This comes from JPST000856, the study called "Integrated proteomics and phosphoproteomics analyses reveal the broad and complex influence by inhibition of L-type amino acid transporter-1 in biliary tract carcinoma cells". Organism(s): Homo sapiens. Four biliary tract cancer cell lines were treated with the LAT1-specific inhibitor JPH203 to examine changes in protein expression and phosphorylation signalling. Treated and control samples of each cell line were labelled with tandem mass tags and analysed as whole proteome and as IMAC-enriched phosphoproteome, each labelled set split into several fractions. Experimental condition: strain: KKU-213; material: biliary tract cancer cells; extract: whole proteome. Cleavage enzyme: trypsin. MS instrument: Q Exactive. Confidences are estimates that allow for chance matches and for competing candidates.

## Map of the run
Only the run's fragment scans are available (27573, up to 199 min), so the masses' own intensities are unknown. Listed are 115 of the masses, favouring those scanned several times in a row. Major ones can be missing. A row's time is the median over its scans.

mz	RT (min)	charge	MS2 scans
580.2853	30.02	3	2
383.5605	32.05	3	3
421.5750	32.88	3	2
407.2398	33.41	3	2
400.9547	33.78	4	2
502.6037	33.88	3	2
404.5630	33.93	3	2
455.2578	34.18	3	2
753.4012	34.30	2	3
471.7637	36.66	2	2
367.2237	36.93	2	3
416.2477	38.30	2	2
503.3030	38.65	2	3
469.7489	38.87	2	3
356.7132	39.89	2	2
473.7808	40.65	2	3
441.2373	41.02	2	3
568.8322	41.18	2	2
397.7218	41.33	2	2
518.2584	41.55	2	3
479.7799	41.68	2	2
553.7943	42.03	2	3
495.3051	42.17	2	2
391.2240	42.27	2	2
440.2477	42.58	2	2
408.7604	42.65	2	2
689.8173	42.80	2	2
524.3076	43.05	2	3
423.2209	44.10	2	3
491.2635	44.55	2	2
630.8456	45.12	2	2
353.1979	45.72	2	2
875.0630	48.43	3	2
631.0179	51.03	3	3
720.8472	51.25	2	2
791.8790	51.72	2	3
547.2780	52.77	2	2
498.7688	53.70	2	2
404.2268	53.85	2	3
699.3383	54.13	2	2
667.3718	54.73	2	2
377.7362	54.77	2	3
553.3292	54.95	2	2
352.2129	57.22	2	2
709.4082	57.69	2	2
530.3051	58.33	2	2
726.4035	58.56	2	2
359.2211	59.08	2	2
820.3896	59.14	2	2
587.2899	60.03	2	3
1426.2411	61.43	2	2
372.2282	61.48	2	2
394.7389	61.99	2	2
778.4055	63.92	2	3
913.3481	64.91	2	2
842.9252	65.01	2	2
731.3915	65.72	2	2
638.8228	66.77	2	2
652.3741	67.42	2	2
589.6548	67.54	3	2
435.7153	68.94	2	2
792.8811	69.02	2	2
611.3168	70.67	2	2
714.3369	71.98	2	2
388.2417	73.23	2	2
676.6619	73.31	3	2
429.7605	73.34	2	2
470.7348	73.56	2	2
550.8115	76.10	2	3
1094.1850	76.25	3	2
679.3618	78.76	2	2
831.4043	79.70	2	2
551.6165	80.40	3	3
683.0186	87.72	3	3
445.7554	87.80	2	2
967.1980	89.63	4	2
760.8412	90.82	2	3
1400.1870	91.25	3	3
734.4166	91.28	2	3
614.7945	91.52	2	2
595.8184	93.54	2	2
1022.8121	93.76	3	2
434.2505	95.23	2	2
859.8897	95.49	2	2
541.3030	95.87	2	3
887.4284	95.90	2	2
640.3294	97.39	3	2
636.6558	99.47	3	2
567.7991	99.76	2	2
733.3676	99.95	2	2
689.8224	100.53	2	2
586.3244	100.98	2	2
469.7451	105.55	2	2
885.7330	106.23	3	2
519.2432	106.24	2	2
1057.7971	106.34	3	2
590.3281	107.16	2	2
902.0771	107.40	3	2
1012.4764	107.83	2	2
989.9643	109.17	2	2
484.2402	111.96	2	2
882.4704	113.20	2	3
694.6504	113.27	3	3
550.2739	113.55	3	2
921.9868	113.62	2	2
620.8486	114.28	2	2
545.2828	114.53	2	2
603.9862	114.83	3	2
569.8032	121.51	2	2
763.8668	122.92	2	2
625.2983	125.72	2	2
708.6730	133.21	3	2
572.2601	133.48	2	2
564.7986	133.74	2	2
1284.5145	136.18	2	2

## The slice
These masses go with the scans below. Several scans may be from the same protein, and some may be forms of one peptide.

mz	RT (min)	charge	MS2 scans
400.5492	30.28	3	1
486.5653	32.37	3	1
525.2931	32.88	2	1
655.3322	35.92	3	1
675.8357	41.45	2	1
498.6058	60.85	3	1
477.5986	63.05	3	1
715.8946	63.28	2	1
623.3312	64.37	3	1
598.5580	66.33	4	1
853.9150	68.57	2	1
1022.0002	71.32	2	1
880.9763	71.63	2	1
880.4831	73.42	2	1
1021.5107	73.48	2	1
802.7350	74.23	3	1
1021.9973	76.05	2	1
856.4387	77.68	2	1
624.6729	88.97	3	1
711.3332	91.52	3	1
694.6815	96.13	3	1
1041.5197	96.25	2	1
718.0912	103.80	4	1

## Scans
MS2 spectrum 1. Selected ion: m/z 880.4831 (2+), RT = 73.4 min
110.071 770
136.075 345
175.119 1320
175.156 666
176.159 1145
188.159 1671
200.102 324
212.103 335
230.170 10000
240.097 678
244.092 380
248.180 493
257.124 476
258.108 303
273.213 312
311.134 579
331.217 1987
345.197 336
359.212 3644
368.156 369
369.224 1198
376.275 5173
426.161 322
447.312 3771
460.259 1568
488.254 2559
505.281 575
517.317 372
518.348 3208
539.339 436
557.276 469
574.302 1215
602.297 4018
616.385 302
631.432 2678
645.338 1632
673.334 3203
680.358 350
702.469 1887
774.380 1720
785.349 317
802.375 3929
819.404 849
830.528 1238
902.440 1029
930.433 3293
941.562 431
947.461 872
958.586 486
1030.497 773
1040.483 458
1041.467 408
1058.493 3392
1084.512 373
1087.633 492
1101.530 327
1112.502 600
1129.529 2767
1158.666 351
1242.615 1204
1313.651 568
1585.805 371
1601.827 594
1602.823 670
ID: [TMT6plex]-EENAEQQALAAK[TMT6plex]
Estimated confidence: high
Alternatives: none in contention
Protein: Structural maintenance of chromosomes protein 3 (SMC3, Q9UQE7)
Fragment matches: 230.17 = tag ion; 376.28 = y1; 602.30 = b3; 802.38 = b5; 447.31 = y2; 359.21 = b1; 1058.49 = b7; 930.43 = b6; 518.35 = y3; 673.33 = b4; 1129.53 = b8; 631.43 = y4; 488.25 = b2; 331.22 = a1; 702.47 = y5; 774.38 = a5; 645.34 = a4; 460.26 = a2; 830.53 = y6; 574.30 = a3; 1242.62 = b9; 902.44 = a6; 1030.50 = a7; 240.10 = internal EQ-H2O; 1112.50 = b8-NH3; 1313.65 = b10; 1087.63 = y8; 958.59 = y7; 257.12 = internal QQ; 1040.48 = b7-H2O; 941.56 = y7-NH3; 1041.47 = b7-NH3; 244.09 = internal EN; 1158.67 = y9; 1101.53 = a8; 200.10 = internal QA; 785.35 = b5-NH3; 258.11 = internal EQ

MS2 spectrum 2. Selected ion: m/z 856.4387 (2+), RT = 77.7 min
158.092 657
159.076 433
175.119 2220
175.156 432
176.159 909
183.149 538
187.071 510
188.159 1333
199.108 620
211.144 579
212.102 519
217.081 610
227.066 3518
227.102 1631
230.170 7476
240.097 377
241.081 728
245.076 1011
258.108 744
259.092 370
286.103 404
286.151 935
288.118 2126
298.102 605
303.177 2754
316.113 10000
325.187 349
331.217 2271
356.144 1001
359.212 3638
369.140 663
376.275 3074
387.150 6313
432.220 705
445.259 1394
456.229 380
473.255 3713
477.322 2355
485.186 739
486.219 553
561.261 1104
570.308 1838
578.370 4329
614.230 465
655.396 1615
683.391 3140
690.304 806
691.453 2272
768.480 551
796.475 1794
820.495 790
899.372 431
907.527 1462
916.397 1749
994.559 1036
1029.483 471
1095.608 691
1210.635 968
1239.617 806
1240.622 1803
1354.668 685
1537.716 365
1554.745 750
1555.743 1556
ID: [TMT6plex]-ENPLLPEEEEQR
Estimated confidence: high
Alternatives: none in contention
Protein: Eukaryotic translation initiation factor 4 gamma 2 (EIF4G2, P78344)
Fragment matches: 230.17 = tag ion; 387.15 = internal EEQ; 473.26 = b2; 359.21 = b1; 683.39 = b4; 303.18 = y2; 331.22 = a1; 175.12 = y1; 570.31 = b3; 796.48 = b5; 916.40 = y7; 655.40 = a4; 445.26 = a2; 561.26 = y4; 356.14 = internal PEE; 286.15 = y2-NH3; 690.30 = y5; 1239.62 = y10; 485.19 = internal PEEE; 432.22 = y3; 369.14 = internal EEQ-H2O; 158.09 = y1-NH3; 768.48 = a5; 1029.48 = y8; 614.23 = internal PEEEE; 899.37 = y7-NH3; 456.23 = b2-NH3; 325.19 = internal NPL

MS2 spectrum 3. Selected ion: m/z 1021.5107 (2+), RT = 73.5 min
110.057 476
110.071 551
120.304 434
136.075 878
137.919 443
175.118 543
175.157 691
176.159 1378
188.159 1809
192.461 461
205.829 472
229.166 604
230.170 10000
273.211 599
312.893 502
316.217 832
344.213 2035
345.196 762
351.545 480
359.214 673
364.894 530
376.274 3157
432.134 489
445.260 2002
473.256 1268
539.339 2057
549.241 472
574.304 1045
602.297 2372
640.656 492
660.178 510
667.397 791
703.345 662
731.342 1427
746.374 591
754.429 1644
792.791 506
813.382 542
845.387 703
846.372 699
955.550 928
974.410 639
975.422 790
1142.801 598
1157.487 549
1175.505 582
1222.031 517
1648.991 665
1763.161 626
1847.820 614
ID: [TMT6plex]-NEEENENSISQYK[TMT6plex]
Estimated confidence: high
Alternatives: none in contention
Protein: Small ribosomal subunit protein mS35 (MRPS35, P82673)
Fragment matches: 230.17 = tag ion; 376.27 = y1; 602.30 = b3; 539.34 = y2; 344.21 = b1; 445.26 = a2; 754.43 = y4; 731.34 = b4; 473.26 = b2; 574.30 = a3; 136.08 = imm. Y; 316.22 = a1; 667.40 = y3; 845.39 = b5; 703.35 = a4; 1175.51 = b8; 1157.49 = b8-H2O

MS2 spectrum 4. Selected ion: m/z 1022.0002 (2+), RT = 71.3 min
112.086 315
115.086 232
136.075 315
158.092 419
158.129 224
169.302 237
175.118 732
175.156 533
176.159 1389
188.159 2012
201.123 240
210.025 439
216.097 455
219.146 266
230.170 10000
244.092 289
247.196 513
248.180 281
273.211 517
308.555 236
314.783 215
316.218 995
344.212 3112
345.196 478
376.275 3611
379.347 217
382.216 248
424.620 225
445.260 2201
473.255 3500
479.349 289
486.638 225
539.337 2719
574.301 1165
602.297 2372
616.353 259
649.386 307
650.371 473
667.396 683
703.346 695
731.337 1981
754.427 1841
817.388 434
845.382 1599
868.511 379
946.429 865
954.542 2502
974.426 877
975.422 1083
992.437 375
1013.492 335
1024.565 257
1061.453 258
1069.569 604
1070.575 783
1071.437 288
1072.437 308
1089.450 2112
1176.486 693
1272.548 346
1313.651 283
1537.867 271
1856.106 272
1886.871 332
Relative to scan 3, this peptide measures about 0.98 Da heavier. Recurring here: that scan's b2, b3, b4, b5, y1, y2, y3 and y4. Moved by the same mass: that scan's b8 to 1176.49.
ID: [TMT6plex]-NEEENEN[Deamidated]SISQYK[TMT6plex]
Estimated confidence: high
Alternatives: none in contention
Protein: Small ribosomal subunit protein mS35 (MRPS35, P82673)
Fragment matches: 230.17 = tag ion; 376.28 = y1; 473.26 = b2; 344.21 = b1; 539.34 = y2; 954.54 = y6; 602.30 = b3; 445.26 = a2; 1089.45 = b7; 731.34 = b4; 754.43 = y4; 845.38 = b5; 574.30 = a3; 316.22 = a1; 974.43 = b6; 946.43 = a6; 1070.58 = y7 isotope; 703.35 = a4; 1176.49 = b8; 667.40 = y3; 1069.57 = y7; 650.37 = y3-NH3; 216.10 = internal SQ; 817.39 = a5; 1272.55 = b9-NH3; 1013.49 = parent-NH3++; 136.08 = imm. Y; 1072.44 = b7-H2O isotope; 649.39 = y3-H2O; 244.09 = internal EN; 1071.44 = b7-H2O; 1061.45 = a7; 201.12 = internal SI

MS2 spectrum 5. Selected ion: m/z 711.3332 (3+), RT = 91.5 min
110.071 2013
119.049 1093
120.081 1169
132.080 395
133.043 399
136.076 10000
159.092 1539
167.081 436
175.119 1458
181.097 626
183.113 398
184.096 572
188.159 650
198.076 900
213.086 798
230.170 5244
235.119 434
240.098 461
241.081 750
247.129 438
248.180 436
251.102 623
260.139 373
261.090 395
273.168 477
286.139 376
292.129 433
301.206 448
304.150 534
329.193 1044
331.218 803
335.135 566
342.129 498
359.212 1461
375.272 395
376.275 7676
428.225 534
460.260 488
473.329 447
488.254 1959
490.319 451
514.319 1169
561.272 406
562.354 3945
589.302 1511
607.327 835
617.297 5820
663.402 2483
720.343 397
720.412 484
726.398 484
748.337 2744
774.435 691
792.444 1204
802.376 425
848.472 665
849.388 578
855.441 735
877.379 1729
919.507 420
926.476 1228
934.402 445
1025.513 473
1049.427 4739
ID: [TMT6plex]-EEEMEGDYQETWK[TMT6plex]
Estimated confidence: high
Alternatives: none in contention
Protein: Elongin-A (ELOA, Q14241)
Fragment matches: 136.08 = imm. Y; 376.28 = y1; 617.30 = b3; 230.17 = tag ion; 1049.43 = b7; 562.35 = y2; 748.34 = b4; 663.40 = y3; 488.25 = b2; 877.38 = b5; 159.09 = imm. W; 589.30 = a3; 359.21 = b1; 792.44 = y4; 331.22 = a1; 774.44 = y4-H2O; 849.39 = a5; 460.26 = a2; 273.17 = y2-NH3++; 934.40 = b6; 292.13 = internal YQ; 720.34 = a4; 261.09 = internal EM

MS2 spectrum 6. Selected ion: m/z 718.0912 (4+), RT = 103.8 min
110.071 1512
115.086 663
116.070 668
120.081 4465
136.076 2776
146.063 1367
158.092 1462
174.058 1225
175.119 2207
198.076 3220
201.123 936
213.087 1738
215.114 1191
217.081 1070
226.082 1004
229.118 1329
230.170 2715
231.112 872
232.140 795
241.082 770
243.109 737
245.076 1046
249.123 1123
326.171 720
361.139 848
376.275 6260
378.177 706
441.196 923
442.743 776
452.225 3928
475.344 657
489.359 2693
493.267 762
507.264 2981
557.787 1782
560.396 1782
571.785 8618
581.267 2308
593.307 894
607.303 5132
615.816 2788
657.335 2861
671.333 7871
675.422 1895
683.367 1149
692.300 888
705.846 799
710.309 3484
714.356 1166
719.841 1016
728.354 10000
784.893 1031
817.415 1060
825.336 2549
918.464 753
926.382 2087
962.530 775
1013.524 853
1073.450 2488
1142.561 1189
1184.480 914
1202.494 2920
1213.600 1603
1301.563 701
ID: [TMT6plex]-ARENPSEEAQNLVEFTDEEGYGR
Estimated confidence: high
Alternatives: none in contention
Protein: Splicing factor 3A subunit 3 (SF3A3, Q12874)
Fragment matches: 728.35 = b11++; 571.79 = b8++; 671.33 = b10++; 607.30 = b9++; 120.08 = imm. F; 452.23 = y4; 710.31 = y6; 507.26 = b7++; 1202.49 = y10; 136.08 = imm. Y; 230.17 = tag ion; 825.34 = y7; 1073.45 = y9; 581.27 = y5; 175.12 = y1; 926.38 = y8; 1213.60 = b9; 158.09 = y1-NH3; 229.12 = internal VE; 215.11 = y2-NH3; 1142.56 = b8; 683.37 = b4-NH3; 249.12 = internal FT; 217.08 = internal SE; 245.08 = internal DE; 784.89 = b12++; 719.84 = b11-NH3++; 201.12 = internal VE-CO; 1184.48 = y10-H2O; 692.30 = y6-H2O; 231.11 = internal FT-H2O; 1013.52 = b7; 232.14 = y2; 442.74 = b6++; 243.11 = internal QN; 378.18 = y3-NH3; 1301.56 = y11

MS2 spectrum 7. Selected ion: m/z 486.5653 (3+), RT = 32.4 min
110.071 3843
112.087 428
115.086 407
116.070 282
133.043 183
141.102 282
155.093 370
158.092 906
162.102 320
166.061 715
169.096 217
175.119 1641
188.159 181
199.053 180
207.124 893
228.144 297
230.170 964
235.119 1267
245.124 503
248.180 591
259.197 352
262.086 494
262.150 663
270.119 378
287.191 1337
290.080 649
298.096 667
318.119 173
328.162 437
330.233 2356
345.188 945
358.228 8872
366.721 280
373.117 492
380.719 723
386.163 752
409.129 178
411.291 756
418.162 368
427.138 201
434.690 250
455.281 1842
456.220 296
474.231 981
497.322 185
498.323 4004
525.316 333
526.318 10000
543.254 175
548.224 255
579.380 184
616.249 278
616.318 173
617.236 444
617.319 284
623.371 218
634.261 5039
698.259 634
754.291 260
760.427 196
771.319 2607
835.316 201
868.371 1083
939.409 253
ID: [TMT6plex]-GAPAPHC[Carbamidomethyl]EM[Oxidation]SR
Estimated confidence: high
Alternatives: none in contention
Protein: Tapasin (TAPBP, O15533)
Fragment matches: 526.32 = b4; 358.23 = b2; 634.26 = y5-CH4SO; 498.32 = a4; 110.07 = imm. H; 771.32 = y6-CH4SO; 330.23 = a2; 455.28 = b3; 175.12 = y1; 287.19 = b1; 235.12 = internal PH; 868.37 = y7-CH4SO; 474.23 = y4-CH4SO; 230.17 = tag ion; 345.19 = y3-CH4SO; 158.09 = y1-NH3; 207.12 = internal PH-CO; 386.16 = y6-CH4SO++; 380.72 = b6++; 298.10 = internal HC[Carbamidomethyl]; 262.15 = y2; 290.08 = internal C[Carbamidomethyl]E; 698.26 = y5; 245.12 = y2-NH3; 262.09 = internal C[Carbamidomethyl]E-CO; 112.09 = imm. R-NH3; 418.16 = y6++; 259.20 = a1; 141.10 = internal AP-CO; 939.41 = y8-CH4SO; 623.37 = b5; 169.10 = internal AP; 835.32 = y6; 427.14 = internal HC[Carbamidomethyl]E; 760.43 = b6; 133.04 = imm. C(cam); 409.13 = internal HC[Carbamidomethyl]E-H2O

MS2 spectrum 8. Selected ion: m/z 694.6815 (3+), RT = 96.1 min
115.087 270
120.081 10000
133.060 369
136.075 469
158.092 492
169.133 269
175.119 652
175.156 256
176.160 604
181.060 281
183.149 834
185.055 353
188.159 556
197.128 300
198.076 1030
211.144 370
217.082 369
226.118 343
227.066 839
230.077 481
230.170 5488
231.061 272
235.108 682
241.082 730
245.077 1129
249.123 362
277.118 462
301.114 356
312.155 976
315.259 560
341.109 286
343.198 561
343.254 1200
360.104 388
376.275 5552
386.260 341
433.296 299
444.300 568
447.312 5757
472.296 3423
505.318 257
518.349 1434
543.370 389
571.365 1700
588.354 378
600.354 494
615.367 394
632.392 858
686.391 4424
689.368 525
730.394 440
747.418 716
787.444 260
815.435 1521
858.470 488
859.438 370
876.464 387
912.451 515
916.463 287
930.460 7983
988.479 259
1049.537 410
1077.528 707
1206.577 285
ID: [TMT6plex]-LEVDEDFEEDNAAK[TMT6plex]
Estimated confidence: high
Alternatives: none in contention
Protein: Pre-mRNA-splicing factor ATP-dependent RNA helicase PRP16 (DHX38, Q92620)
Fragment matches: 120.08 = imm. F; 930.46 = b6; 447.31 = y2; 376.28 = y1; 230.17 = tag ion; 686.39 = b4; 472.30 = b2; 571.37 = b3; 815.44 = b5; 518.35 = y3; 343.25 = b1; 245.08 = internal DE; 632.39 = y4; 227.07 = internal DE-H2O; 747.42 = y5; 1077.53 = b7; 444.30 = a2; 315.26 = a1; 912.45 = b6-H2O; 230.08 = internal DN; 277.12 = internal FE; 730.39 = y5-NH3; 1049.54 = a7; 615.37 = y4-NH3; 543.37 = a3; 360.10 = internal DED; 876.46 = y6; 859.44 = y6-NH3; 217.08 = internal DE-CO; 249.12 = internal FE-CO; 301.11 = internal DNA; 1206.58 = b8; 787.44 = a5; 988.48 = y7-NH3

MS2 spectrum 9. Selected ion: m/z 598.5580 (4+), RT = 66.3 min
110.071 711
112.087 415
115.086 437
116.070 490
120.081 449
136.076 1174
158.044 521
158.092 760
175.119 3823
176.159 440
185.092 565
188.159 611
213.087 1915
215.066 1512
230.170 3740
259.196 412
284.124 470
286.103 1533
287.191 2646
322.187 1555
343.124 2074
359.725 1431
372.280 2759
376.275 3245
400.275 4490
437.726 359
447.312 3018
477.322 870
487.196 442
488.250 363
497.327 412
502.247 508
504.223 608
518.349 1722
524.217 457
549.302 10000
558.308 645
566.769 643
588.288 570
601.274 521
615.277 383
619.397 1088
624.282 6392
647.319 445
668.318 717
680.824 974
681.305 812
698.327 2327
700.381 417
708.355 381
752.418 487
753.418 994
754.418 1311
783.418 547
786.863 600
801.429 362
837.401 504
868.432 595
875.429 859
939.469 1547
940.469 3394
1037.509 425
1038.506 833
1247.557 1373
ID: [TMT6plex]-RTEEEEEDLPDAQTAAK[TMT6plex] with an M+1 precursor
Estimated confidence: high
Alternatives: none in contention
Protein: Regulator of G-protein signaling 10 (RGS10, O43665)
Fragment matches: 624.28 = b8++; 230.17 = tag ion; 376.28 = y1; 447.31 = y2; 518.35 = y3; 1247.56 = b8; 619.40 = y4; 680.82 = b9++; 566.77 = b7++; 786.86 = b11++; 502.25 = b6++; 284.12 = internal PDA; 112.09 = imm. R-NH3; 615.28 = b8-H2O++; 437.73 = b5++

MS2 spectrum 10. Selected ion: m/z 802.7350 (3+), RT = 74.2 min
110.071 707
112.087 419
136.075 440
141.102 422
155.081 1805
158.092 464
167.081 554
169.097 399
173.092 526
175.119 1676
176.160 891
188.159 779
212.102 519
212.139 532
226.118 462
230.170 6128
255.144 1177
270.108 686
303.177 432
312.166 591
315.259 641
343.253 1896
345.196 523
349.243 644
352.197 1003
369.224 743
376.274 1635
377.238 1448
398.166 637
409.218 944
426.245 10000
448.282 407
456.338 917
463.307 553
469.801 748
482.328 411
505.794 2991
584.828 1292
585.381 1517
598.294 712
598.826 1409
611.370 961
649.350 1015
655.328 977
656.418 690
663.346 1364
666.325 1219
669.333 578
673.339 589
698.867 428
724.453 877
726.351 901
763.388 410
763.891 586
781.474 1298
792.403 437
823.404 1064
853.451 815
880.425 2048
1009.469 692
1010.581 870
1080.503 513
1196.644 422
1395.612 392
ID: no peptide assigned

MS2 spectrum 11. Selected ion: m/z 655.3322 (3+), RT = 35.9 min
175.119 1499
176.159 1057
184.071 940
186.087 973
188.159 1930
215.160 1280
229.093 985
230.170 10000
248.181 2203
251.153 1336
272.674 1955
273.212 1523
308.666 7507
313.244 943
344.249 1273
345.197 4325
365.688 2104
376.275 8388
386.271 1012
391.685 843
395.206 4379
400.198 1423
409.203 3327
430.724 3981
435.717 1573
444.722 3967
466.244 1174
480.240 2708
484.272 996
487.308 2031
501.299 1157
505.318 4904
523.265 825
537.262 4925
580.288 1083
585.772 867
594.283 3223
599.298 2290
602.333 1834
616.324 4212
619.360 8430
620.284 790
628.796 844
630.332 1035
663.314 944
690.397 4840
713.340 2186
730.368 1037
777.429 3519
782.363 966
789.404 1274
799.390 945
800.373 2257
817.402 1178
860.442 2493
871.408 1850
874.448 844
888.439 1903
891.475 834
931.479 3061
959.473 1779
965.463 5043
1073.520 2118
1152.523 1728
ID: [TMT6plex]-RDDNSAANNSANEK[TMT6plex]
Estimated confidence: high
Alternatives: none in contention
Protein: Eukaryotic translation initiation factor 4 gamma 2 (EIF4G2, P78344)
Fragment matches: 230.17 = tag ion; 619.36 = y3; 376.28 = y1; 308.67 = b3++; 537.26 = b8++; 505.32 = y2; 690.40 = y4; 616.32 = b3; 444.72 = b6++; 777.43 = y5; 409.20 = b5++; 594.28 = b9++; 931.48 = a7; 480.24 = b7++; 860.44 = a6; 599.30 = b3-NH3; 800.37 = b5-NH3; 713.34 = b4-NH3; 1073.52 = b8; 365.69 = b4++; 487.31 = y2-H2O; 888.44 = b6; 871.41 = b6-NH3; 602.33 = y3-NH3; 959.47 = b7; 435.72 = b6-H2O++; 400.20 = b5-H2O++; 251.15 = b2++; 789.40 = a5; 817.40 = b5; 501.30 = b2; 730.37 = b4; 386.27 = b1; 484.27 = b2-NH3; 229.09 = internal NN; 186.09 = internal AN; 799.39 = b5-H2O; 585.77 = b9-NH3++; 628.80 = b10-H2O++; 874.45 = y6-NH3; 891.48 = y6

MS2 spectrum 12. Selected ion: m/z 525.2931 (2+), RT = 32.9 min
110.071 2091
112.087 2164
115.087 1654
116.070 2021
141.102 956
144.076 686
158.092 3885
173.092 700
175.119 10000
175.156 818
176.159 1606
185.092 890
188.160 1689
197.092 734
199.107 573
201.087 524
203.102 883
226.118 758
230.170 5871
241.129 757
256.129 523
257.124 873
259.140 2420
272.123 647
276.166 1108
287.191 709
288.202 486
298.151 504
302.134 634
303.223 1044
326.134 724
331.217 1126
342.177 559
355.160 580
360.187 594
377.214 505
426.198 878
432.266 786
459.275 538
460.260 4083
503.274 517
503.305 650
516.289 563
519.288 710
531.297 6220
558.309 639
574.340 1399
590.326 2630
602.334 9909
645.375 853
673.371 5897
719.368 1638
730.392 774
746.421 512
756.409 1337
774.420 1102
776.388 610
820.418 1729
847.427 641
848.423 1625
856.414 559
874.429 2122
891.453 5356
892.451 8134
ID: [TMT6plex]-TEAAATTR
Estimated confidence: high
Alternatives: none in contention
Protein: Microtubule-associated protein 4 (MAP4, P27816)
Fragment matches: 175.12 = y1; 602.33 = b4; 531.30 = b3; 673.37 = b5; 230.17 = tag ion; 460.26 = b2; 158.09 = y1-NH3; 590.33 = y6; 259.14 = y2-NH3; 112.09 = imm. R-NH3; 719.37 = y7; 574.34 = a4; 756.41 = b6-H2O; 331.22 = b1; 276.17 = y2; 774.42 = b6; 303.22 = a1; 185.09 = internal TT-H2O; 203.10 = internal TT; 645.38 = a5; 432.27 = a2; 519.29 = y5; 173.09 = internal AT; 503.31 = a3; 272.12 = internal EAA; 360.19 = y7++; 516.29 = parent-H2O++; 201.09 = internal EA; 746.42 = a6; 377.21 = y3

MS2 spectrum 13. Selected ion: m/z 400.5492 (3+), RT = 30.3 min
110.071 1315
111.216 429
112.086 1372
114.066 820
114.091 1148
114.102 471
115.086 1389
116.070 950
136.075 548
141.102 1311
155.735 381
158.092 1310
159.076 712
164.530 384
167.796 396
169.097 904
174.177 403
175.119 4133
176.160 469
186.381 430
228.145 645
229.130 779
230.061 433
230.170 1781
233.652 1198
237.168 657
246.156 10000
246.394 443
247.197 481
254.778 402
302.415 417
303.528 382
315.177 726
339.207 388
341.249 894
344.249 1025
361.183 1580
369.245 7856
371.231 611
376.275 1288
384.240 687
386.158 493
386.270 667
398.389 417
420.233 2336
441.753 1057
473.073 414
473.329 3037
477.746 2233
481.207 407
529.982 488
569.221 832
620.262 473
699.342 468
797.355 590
ID: [TMT6plex]-RPPSGDN[Deamidated]AR
Estimated confidence: high
Alternatives: none in contention
Protein: Elongin-A (ELOA, Q14241)
Fragment matches: 246.16 = y2; 175.12 = y1; 420.23 = b6++; 477.75 = b7++; 230.17 = tag ion; 361.18 = y3; 112.09 = imm. R-NH3; 158.09 = y1-NH3; 233.65 = b2-NH3++; 569.22 = internal PPSGDN[Deamidated]; 229.13 = y2-NH3; 386.27 = b1; 228.15 = y2-H2O; 620.26 = y6

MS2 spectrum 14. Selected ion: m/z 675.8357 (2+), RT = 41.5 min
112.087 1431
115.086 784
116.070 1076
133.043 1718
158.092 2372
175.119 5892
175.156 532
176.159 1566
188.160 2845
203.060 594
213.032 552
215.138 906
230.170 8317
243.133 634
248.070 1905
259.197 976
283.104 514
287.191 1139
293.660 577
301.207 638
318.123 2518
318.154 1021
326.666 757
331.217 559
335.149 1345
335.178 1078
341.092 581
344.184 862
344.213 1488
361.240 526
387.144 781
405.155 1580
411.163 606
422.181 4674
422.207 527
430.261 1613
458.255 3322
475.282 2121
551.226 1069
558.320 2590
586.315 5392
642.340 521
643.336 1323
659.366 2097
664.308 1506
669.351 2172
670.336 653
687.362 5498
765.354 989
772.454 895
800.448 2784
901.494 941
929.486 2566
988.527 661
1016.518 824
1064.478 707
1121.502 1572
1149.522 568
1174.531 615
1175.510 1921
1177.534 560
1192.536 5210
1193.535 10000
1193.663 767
ID: [TMT6plex]-GGNQTLESC[Carbamidomethyl]R
Estimated confidence: high
Alternatives: none in contention
Protein: Desmocollin-3 (DSC3, Q14574), a common contaminant
Fragment matches: 230.17 = tag ion; 175.12 = y1; 687.36 = b5; 586.32 = b4; 422.18 = y3; 458.26 = b3; 800.45 = b6; 558.32 = a4; 929.49 = b7; 318.12 = y2-NH3; 158.09 = y1-NH3; 669.35 = b5-H2O; 659.37 = a5; 248.07 = internal SC[Carbamidomethyl]; 133.04 = imm. C(cam); 430.26 = a3; 405.16 = y3-NH3; 664.31 = y5; 344.21 = b2; 112.09 = imm. R-NH3; 335.15 = y2; 287.19 = b1; 551.23 = y4; 765.35 = y6; 259.20 = a1; 901.49 = a7; 215.14 = internal TL; 772.45 = a6; 344.18 = internal TLE; 1016.52 = b8; 1064.48 = y9; 988.53 = a8; 670.34 = b5-NH3; 243.13 = internal LE

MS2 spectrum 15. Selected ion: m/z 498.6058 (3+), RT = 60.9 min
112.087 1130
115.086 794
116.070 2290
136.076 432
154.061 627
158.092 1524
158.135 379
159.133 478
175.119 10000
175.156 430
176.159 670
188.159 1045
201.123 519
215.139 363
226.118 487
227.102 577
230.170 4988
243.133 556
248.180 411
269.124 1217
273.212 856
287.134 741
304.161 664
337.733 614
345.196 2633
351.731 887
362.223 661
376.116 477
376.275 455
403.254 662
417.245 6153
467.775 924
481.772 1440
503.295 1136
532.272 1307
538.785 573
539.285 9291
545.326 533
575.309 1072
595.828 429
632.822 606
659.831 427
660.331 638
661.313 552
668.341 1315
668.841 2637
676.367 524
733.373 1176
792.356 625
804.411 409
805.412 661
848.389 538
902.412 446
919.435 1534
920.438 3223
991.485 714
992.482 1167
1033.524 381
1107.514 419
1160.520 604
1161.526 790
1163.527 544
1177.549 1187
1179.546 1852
ID: [TMT6plex]-DK[TMT6plex]MEDIER
Estimated confidence: high
Alternatives: none in contention
Protein: Structural maintenance of chromosomes protein 3 (SMC3, Q9UQE7)
Fragment matches: 175.12 = y1; 539.29 = b5++; 417.25 = y3; 230.17 = tag ion; 345.20 = b1; 158.09 = y1-NH3; 481.77 = b4++; 532.27 = y4; 733.37 = internal K[TMT6plex]MED; 112.09 = imm. R-NH3; 575.31 = y7++; 351.73 = b2++; 287.13 = y2-NH3; 304.16 = y2; 792.36 = y6; 243.13 = internal IE; 661.31 = y5; 376.12 = internal MED; 595.83 = b6++; 215.14 = internal IE-CO

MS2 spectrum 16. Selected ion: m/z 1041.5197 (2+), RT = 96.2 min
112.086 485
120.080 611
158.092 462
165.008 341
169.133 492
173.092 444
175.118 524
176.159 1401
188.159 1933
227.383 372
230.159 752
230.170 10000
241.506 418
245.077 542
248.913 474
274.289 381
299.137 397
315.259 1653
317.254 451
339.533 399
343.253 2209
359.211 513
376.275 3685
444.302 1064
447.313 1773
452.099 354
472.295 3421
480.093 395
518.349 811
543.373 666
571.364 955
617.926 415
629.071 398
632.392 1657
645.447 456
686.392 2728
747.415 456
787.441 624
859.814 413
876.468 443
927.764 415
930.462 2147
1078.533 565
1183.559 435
Same neutral mass as scan 8, at another charge and at about the same time. The peaks in common include scan 8's b4, b6, y1, y2, y3, y4, y5 and y6.
ID: [TMT6plex]-LEVDEDFEEDNAAK[TMT6plex]
Estimated confidence: high
Alternatives: none in contention
Protein: Pre-mRNA-splicing factor ATP-dependent RNA helicase PRP16 (DHX38, Q92620)
Fragment matches: 230.17 = tag ion; 376.28 = y1; 472.30 = b2; 686.39 = b4; 343.25 = b1; 930.46 = b6; 447.31 = y2; 632.39 = y4; 315.26 = a1; 444.30 = a2; 571.36 = b3; 518.35 = y3; 543.37 = a3; 120.08 = imm. F; 245.08 = internal DE; 747.42 = y5; 876.47 = y6

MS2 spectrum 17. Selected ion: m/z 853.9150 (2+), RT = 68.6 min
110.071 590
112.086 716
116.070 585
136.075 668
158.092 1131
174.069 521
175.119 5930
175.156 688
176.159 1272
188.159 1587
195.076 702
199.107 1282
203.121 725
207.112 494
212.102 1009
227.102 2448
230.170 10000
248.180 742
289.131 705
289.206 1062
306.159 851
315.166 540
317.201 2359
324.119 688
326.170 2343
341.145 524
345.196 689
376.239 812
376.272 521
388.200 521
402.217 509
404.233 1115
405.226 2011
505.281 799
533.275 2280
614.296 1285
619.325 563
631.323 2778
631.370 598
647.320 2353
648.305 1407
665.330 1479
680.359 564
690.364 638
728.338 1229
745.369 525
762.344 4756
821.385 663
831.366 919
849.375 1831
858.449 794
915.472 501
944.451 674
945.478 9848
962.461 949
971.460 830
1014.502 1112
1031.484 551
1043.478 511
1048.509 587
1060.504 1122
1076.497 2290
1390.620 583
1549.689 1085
ID: [TMT6plex]-SSENN[Deamidated]SLNPEVMR
Estimated confidence: high
Alternatives: none in contention
Protein: Chromodomain Y-like protein (CDYL, Q9Y232)
Fragment matches: 230.17 = tag ion; 945.48 = y8; 175.12 = y1; 762.34 = b5; 631.32 = y5; 227.10 = internal PE; 317.20 = b1; 647.32 = b4; 326.17 = internal PEV; 1076.50 = b8; 533.28 = b3; 405.23 = y3; 849.38 = b6; 614.30 = y5-NH3; 199.11 = internal PE-CO; 728.34 = y6-NH3; 158.09 = y1-NH3; 1060.50 = y9; 404.23 = b2; 289.21 = a1; 212.10 = internal NP; 962.46 = b7; 831.37 = b6-H2O; 306.16 = y2; 376.24 = a2; 505.28 = a3; 858.45 = y7; 112.09 = imm. R-NH3; 289.13 = y2-NH3; 944.45 = b7-H2O; 821.39 = a6; 1048.51 = a8; 1390.62 = y12; 619.33 = a4; 315.17 = internal SLN; 745.37 = y6; 341.15 = internal NPE; 388.20 = y3-NH3; 1043.48 = y9-NH3

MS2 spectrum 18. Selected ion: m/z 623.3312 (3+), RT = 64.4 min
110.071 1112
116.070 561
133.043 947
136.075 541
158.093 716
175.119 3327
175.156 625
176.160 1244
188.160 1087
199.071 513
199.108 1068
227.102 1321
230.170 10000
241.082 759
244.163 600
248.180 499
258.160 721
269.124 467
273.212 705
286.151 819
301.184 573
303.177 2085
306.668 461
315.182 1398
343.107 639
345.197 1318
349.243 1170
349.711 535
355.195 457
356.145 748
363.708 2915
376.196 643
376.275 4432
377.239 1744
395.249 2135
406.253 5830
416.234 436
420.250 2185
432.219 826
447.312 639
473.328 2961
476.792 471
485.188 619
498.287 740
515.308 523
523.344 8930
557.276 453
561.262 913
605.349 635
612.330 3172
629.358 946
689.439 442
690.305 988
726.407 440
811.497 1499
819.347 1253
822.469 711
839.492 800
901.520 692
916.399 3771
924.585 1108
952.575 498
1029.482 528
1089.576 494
Compared with scan 2, this peptide measures about 156.11 Da heavier. The peaks in common include scan 2's y1, y2, y3, y4, y5, y7 and y8. Shifted by that mass: scan 2's b1 to 515.31 (b2 here), b2 to 629.36 (b3 here), b3 to 726.41 (b4 here), b4 to 839.49 (b5 here), b5 to 952.58 (b6 here).
ID: [TMT6plex]-RENPLLPEEEEQR
Estimated confidence: high
Alternatives: none in contention
Protein: Eukaryotic translation initiation factor 4 gamma 2 (EIF4G2, P78344)
Fragment matches: 230.17 = tag ion; 916.40 = y7; 175.12 = y1; 612.33 = b3-NH3; 363.71 = b4++; 420.25 = b5++; 303.18 = y2; 811.50 = a5; 315.18 = b3++; 819.35 = y6; 924.59 = a6; 690.31 = y5; 629.36 = b3; 561.26 = y4; 432.22 = y3; 286.15 = y2-NH3; 839.49 = b5; 356.15 = internal PEE; 498.29 = b2-NH3; 258.16 = b2++; 158.09 = y1-NH3; 822.47 = b5-NH3; 485.19 = internal PEEE; 1029.48 = y8; 515.31 = b2; 952.58 = b6; 476.79 = b6++; 306.67 = b3-NH3++; 355.20 = b4-NH3++; 726.41 = b4

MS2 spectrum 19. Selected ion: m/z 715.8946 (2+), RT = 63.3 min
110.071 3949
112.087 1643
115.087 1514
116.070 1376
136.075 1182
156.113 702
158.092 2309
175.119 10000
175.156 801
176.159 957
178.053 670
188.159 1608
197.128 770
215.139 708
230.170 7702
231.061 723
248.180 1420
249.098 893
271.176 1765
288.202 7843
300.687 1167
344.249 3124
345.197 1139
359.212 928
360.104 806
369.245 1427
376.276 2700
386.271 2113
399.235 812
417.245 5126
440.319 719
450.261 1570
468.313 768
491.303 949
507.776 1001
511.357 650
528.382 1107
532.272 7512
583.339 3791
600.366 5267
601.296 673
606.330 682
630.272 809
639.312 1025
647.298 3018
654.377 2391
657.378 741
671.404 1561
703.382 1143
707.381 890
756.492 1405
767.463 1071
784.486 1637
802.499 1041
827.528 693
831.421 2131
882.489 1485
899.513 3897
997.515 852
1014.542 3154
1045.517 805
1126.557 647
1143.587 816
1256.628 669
ID: [TMT6plex]-RVDALN[Deamidated]DEIR
Estimated confidence: high
Alternatives: none in contention
Protein: Structural maintenance of chromosomes protein 3 (SMC3, Q9UQE7)
Fragment matches: 175.12 = y1; 288.20 = y2; 230.17 = tag ion; 532.27 = y4; 600.37 = b3; 417.25 = y3; 899.51 = b6; 583.34 = b3-NH3; 1014.54 = b7; 647.30 = y5; 654.38 = b4-NH3; 158.09 = y1-NH3; 831.42 = y7; 386.27 = b1; 271.18 = y2-NH3; 112.09 = imm. R-NH3; 784.49 = b5; 450.26 = b6++; 671.40 = b4; 882.49 = b6-NH3; 756.49 = a5; 767.46 = b5-NH3; 507.78 = b7++; 707.38 = parent-NH3++; 997.52 = b7-NH3; 1143.59 = b8; 399.24 = y3-H2O; 630.27 = y5-NH3; 360.10 = internal N[Deamidated]DE; 1045.52 = y9; 468.31 = b2-NH3; 231.06 = internal N[Deamidated]D; 1126.56 = b8-NH3

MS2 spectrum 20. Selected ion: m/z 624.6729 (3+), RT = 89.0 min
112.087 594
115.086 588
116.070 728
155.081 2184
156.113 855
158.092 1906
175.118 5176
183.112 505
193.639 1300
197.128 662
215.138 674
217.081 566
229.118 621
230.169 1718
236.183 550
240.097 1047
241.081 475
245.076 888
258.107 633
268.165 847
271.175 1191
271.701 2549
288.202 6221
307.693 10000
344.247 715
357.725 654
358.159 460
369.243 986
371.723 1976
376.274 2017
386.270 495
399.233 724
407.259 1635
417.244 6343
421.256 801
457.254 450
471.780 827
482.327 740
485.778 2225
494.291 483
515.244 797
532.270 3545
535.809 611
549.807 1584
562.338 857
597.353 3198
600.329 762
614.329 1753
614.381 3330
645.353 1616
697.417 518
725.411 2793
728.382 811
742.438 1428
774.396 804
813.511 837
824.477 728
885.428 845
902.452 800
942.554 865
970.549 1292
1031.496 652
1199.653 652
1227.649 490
ID: [TMT6plex]-RLDQVEQELN[Deamidated]ELR
Estimated confidence: high
Alternatives: none in contention
Protein: Structural maintenance of chromosomes protein 3 (SMC3, Q9UQE7)
Fragment matches: 307.69 = b3++; 417.24 = y3; 288.20 = y2; 175.12 = y1; 532.27 = y4; 614.38 = b3; 597.35 = b3-NH3; 725.41 = b4-NH3; 485.78 = b6++; 371.72 = b4++; 158.09 = y1-NH3; 614.33 = b8++; 230.17 = tag ion; 645.35 = y5; 549.81 = b7++; 742.44 = b4; 193.64 = b1++; 970.55 = b6; 271.18 = y2-NH3; 240.10 = internal EQ-H2O; 245.08 = internal N[Deamidated]E; 942.55 = a6; 885.43 = y7-NH3; 728.38 = b10++; 774.40 = y6; 421.26 = b5++; 902.45 = y7; 515.24 = y4-NH3; 482.33 = b2-NH3; 824.48 = b5-NH3; 399.23 = y3-H2O; 1199.65 = a8; 1031.50 = y8; 258.11 = internal EQ; 229.12 = internal LD; 112.09 = imm. R-NH3; 217.08 = internal N[Deamidated]E-CO; 386.27 = b1; 1227.65 = b8; 358.16 = internal ELN[Deamidated]

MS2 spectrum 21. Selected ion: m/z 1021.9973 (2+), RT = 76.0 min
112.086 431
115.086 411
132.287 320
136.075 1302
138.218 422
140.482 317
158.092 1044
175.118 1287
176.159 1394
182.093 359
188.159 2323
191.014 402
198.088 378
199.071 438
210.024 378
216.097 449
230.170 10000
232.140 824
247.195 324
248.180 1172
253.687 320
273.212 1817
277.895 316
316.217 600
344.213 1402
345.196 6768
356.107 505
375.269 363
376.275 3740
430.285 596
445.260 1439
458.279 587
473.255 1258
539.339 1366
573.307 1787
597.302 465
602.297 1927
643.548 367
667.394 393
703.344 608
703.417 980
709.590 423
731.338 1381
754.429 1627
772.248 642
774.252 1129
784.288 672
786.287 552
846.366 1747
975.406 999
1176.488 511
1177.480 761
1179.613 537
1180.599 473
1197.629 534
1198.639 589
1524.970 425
Same precursor as scan 4, but 5 min later. A modification may sit on another residue here, which would move the fragments between the two sites. The peaks in common include that scan's b2, b3, b4, b8, y1, y2, y3 and y4.
ID: [TMT6plex]-NEEEN[Deamidated]ENSISQYK[TMT6plex]
Estimated confidence: high
Alternatives: none in contention
Protein: Small ribosomal subunit protein mS35 (MRPS35, P82673)
Fragment matches: 230.17 = tag ion; 376.28 = y1; 602.30 = b3; 846.37 = b5; 754.43 = y4; 445.26 = a2; 344.21 = b1; 731.34 = b4; 539.34 = y2; 136.08 = imm. Y; 473.26 = b2; 975.41 = b6; 703.34 = a4; 316.22 = a1; 1198.64 = y8 isotope; 1179.61 = y8-H2O; 1197.63 = y8; 1176.49 = b8; 1180.60 = y8-NH3; 667.39 = y3

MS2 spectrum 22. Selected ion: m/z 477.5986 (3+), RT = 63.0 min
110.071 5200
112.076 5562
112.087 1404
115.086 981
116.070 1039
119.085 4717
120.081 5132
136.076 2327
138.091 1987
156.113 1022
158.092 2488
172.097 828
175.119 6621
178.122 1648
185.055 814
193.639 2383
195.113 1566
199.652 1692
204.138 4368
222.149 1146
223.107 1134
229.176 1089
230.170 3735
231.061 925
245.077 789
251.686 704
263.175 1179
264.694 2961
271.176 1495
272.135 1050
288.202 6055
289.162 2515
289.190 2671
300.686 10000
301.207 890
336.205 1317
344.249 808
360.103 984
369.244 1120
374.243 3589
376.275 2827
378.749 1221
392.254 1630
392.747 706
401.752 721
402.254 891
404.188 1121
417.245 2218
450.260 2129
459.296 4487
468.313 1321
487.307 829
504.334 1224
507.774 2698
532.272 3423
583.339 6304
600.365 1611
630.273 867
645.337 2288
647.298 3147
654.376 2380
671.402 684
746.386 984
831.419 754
Same neutral mass as scan 19, in a different charge state and at about the same time. Recurring here: scan 19's b6++, b7++, y1, y2, y3, y4, y5 and y7.
ID: [TMT6plex]-RVDALN[Deamidated]DEIR
Estimated confidence: high
Alternatives: none in contention
Protein: Structural maintenance of chromosomes protein 3 (SMC3, Q9UQE7)
Fragment matches: 300.69 = b3++; 175.12 = y1; 583.34 = b3-NH3; 288.20 = y2; 230.17 = tag ion; 532.27 = y4; 647.30 = y5; 507.77 = b7++; 158.09 = y1-NH3; 193.64 = b1++; 654.38 = b4-NH3; 417.25 = y3; 450.26 = b6++; 600.37 = b3; 271.18 = y2-NH3; 112.09 = imm. R-NH3; 468.31 = b2-NH3; 336.21 = b4++; 360.10 = internal N[Deamidated]DE; 231.06 = internal N[Deamidated]D; 630.27 = y5-NH3; 245.08 = internal DE; 831.42 = y7; 392.75 = b5++; 671.40 = b4

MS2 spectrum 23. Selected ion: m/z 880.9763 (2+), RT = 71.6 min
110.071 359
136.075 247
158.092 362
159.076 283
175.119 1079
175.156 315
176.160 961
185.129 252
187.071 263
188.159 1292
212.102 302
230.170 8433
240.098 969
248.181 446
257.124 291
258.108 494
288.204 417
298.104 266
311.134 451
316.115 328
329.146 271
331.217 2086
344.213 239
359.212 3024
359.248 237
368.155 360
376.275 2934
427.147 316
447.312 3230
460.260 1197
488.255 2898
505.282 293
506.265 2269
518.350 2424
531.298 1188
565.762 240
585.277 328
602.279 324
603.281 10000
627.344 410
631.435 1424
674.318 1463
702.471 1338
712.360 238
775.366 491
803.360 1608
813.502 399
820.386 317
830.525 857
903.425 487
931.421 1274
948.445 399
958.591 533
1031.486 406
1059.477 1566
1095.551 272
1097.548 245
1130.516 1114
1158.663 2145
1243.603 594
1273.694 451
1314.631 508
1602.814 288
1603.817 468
Relative to scan 1, the neutral mass is about 0.99 Da heavier. The peaks in common include that scan's y1, y2, y3, y4, y5, y6, y7 and y9. Shifted by that mass: that scan's b3 to 603.28, b4 to 674.32, b5 to 803.36, b6 to 931.42, b7 to 1059.48.
ID: [TMT6plex]-EEN[Deamidated]AEQQALAAK[TMT6plex]
Estimated confidence: high
Alternatives: none in contention
Protein: Structural maintenance of chromosomes protein 3 (SMC3, Q9UQE7)
Fragment matches: 603.28 = b3; 230.17 = tag ion; 447.31 = y2; 359.21 = b1; 376.28 = y1; 488.26 = b2; 518.35 = y3; 1158.66 = y9; 331.22 = a1; 803.36 = b5; 1059.48 = b7; 674.32 = b4; 631.44 = y4; 702.47 = y5; 931.42 = b6; 460.26 = a2; 1130.52 = b8; 240.10 = internal EQ-H2O; 830.53 = y6; 1243.60 = b9; 958.59 = y7; 1314.63 = b10; 258.11 = internal EQ; 775.37 = a5; 903.43 = a6; 311.13 = internal AEQ-H2O; 1273.69 = y10; 1031.49 = a7; 813.50 = y6-NH3; 316.12 = internal EN[Deamidated]A; 585.28 = b3-H2O; 257.12 = internal QQ; 159.08 = internal N[Deamidated]A-CO; 329.15 = internal AEQ; 298.10 = internal EN[Deamidated]A-H2O; 187.07 = internal N[Deamidated]A; 185.13 = internal AL; 359.25 = y1-NH3

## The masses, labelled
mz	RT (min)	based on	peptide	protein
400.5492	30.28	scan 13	[TMT6plex]-RPPSGDN[Deamidated]AR	ELOA
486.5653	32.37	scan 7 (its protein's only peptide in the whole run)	[TMT6plex]-GAPAPHC[Carbamidomethyl]EM[Oxidation]SR	TAPBP (rests on one peptide)
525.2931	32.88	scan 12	[TMT6plex]-TEAAATTR	MAP4
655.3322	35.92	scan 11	[TMT6plex]-RDDNSAANNSANEK[TMT6plex]	EIF4G2
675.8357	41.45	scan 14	[TMT6plex]-GGNQTLESC[Carbamidomethyl]R	DSC3, a contaminant
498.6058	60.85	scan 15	[TMT6plex]-DK[TMT6plex]MEDIER	SMC3
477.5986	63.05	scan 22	[TMT6plex]-RVDALN[Deamidated]DEIR	SMC3
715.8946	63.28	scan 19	[TMT6plex]-RVDALN[Deamidated]DEIR	SMC3
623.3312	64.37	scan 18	[TMT6plex]-RENPLLPEEEEQR	EIF4G2
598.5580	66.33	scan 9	[TMT6plex]-RTEEEEEDLPDAQTAAK[TMT6plex] with an M+1 precursor	RGS10
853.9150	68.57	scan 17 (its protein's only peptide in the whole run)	[TMT6plex]-SSENN[Deamidated]SLNPEVMR	CDYL (rests on one peptide)
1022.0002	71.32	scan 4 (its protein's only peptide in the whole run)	[TMT6plex]-NEEENEN[Deamidated]SISQYK[TMT6plex]	MRPS35 (rests on one peptide)
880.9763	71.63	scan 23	[TMT6plex]-EEN[Deamidated]AEQQALAAK[TMT6plex]	SMC3
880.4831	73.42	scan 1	[TMT6plex]-EENAEQQALAAK[TMT6plex]	SMC3
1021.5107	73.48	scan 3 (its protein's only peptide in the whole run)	[TMT6plex]-NEEENENSISQYK[TMT6plex]	MRPS35 (rests on one peptide)
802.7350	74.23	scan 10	unknown	-
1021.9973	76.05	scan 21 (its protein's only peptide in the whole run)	[TMT6plex]-NEEEN[Deamidated]ENSISQYK[TMT6plex]	MRPS35 (rests on one peptide)
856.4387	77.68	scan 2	[TMT6plex]-ENPLLPEEEEQR	EIF4G2
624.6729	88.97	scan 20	[TMT6plex]-RLDQVEQELN[Deamidated]ELR	SMC3
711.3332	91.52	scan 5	[TMT6plex]-EEEMEGDYQETWK[TMT6plex]	ELOA
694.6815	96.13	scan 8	[TMT6plex]-LEVDEDFEEDNAAK[TMT6plex]	DHX38
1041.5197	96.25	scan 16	[TMT6plex]-LEVDEDFEEDNAAK[TMT6plex]	DHX38
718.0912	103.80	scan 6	[TMT6plex]-ARENPSEEAQNLVEFTDEEGYGR	SF3A3

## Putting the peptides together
- Scans 1, 15, 19, 20, 22 and 23: 4 peptides of Structural maintenance of chromosomes protein 3 (SMC3, Q9UQE7). These scans cover residues 265-272, 475-486, 796-805 and 839-851 of its 1217 residues.
- Scans 2, 11 and 18: 3 peptides of Eukaryotic translation initiation factor 4 gamma 2 (EIF4G2, P78344). These scans cover residues 58-71 and 188-200 of its 907 residues.
- Scans 5 and 13: 2 peptides of Elongin-A (ELOA, Q14241). These scans cover residues 105-117 and 282-290 of its 772 residues.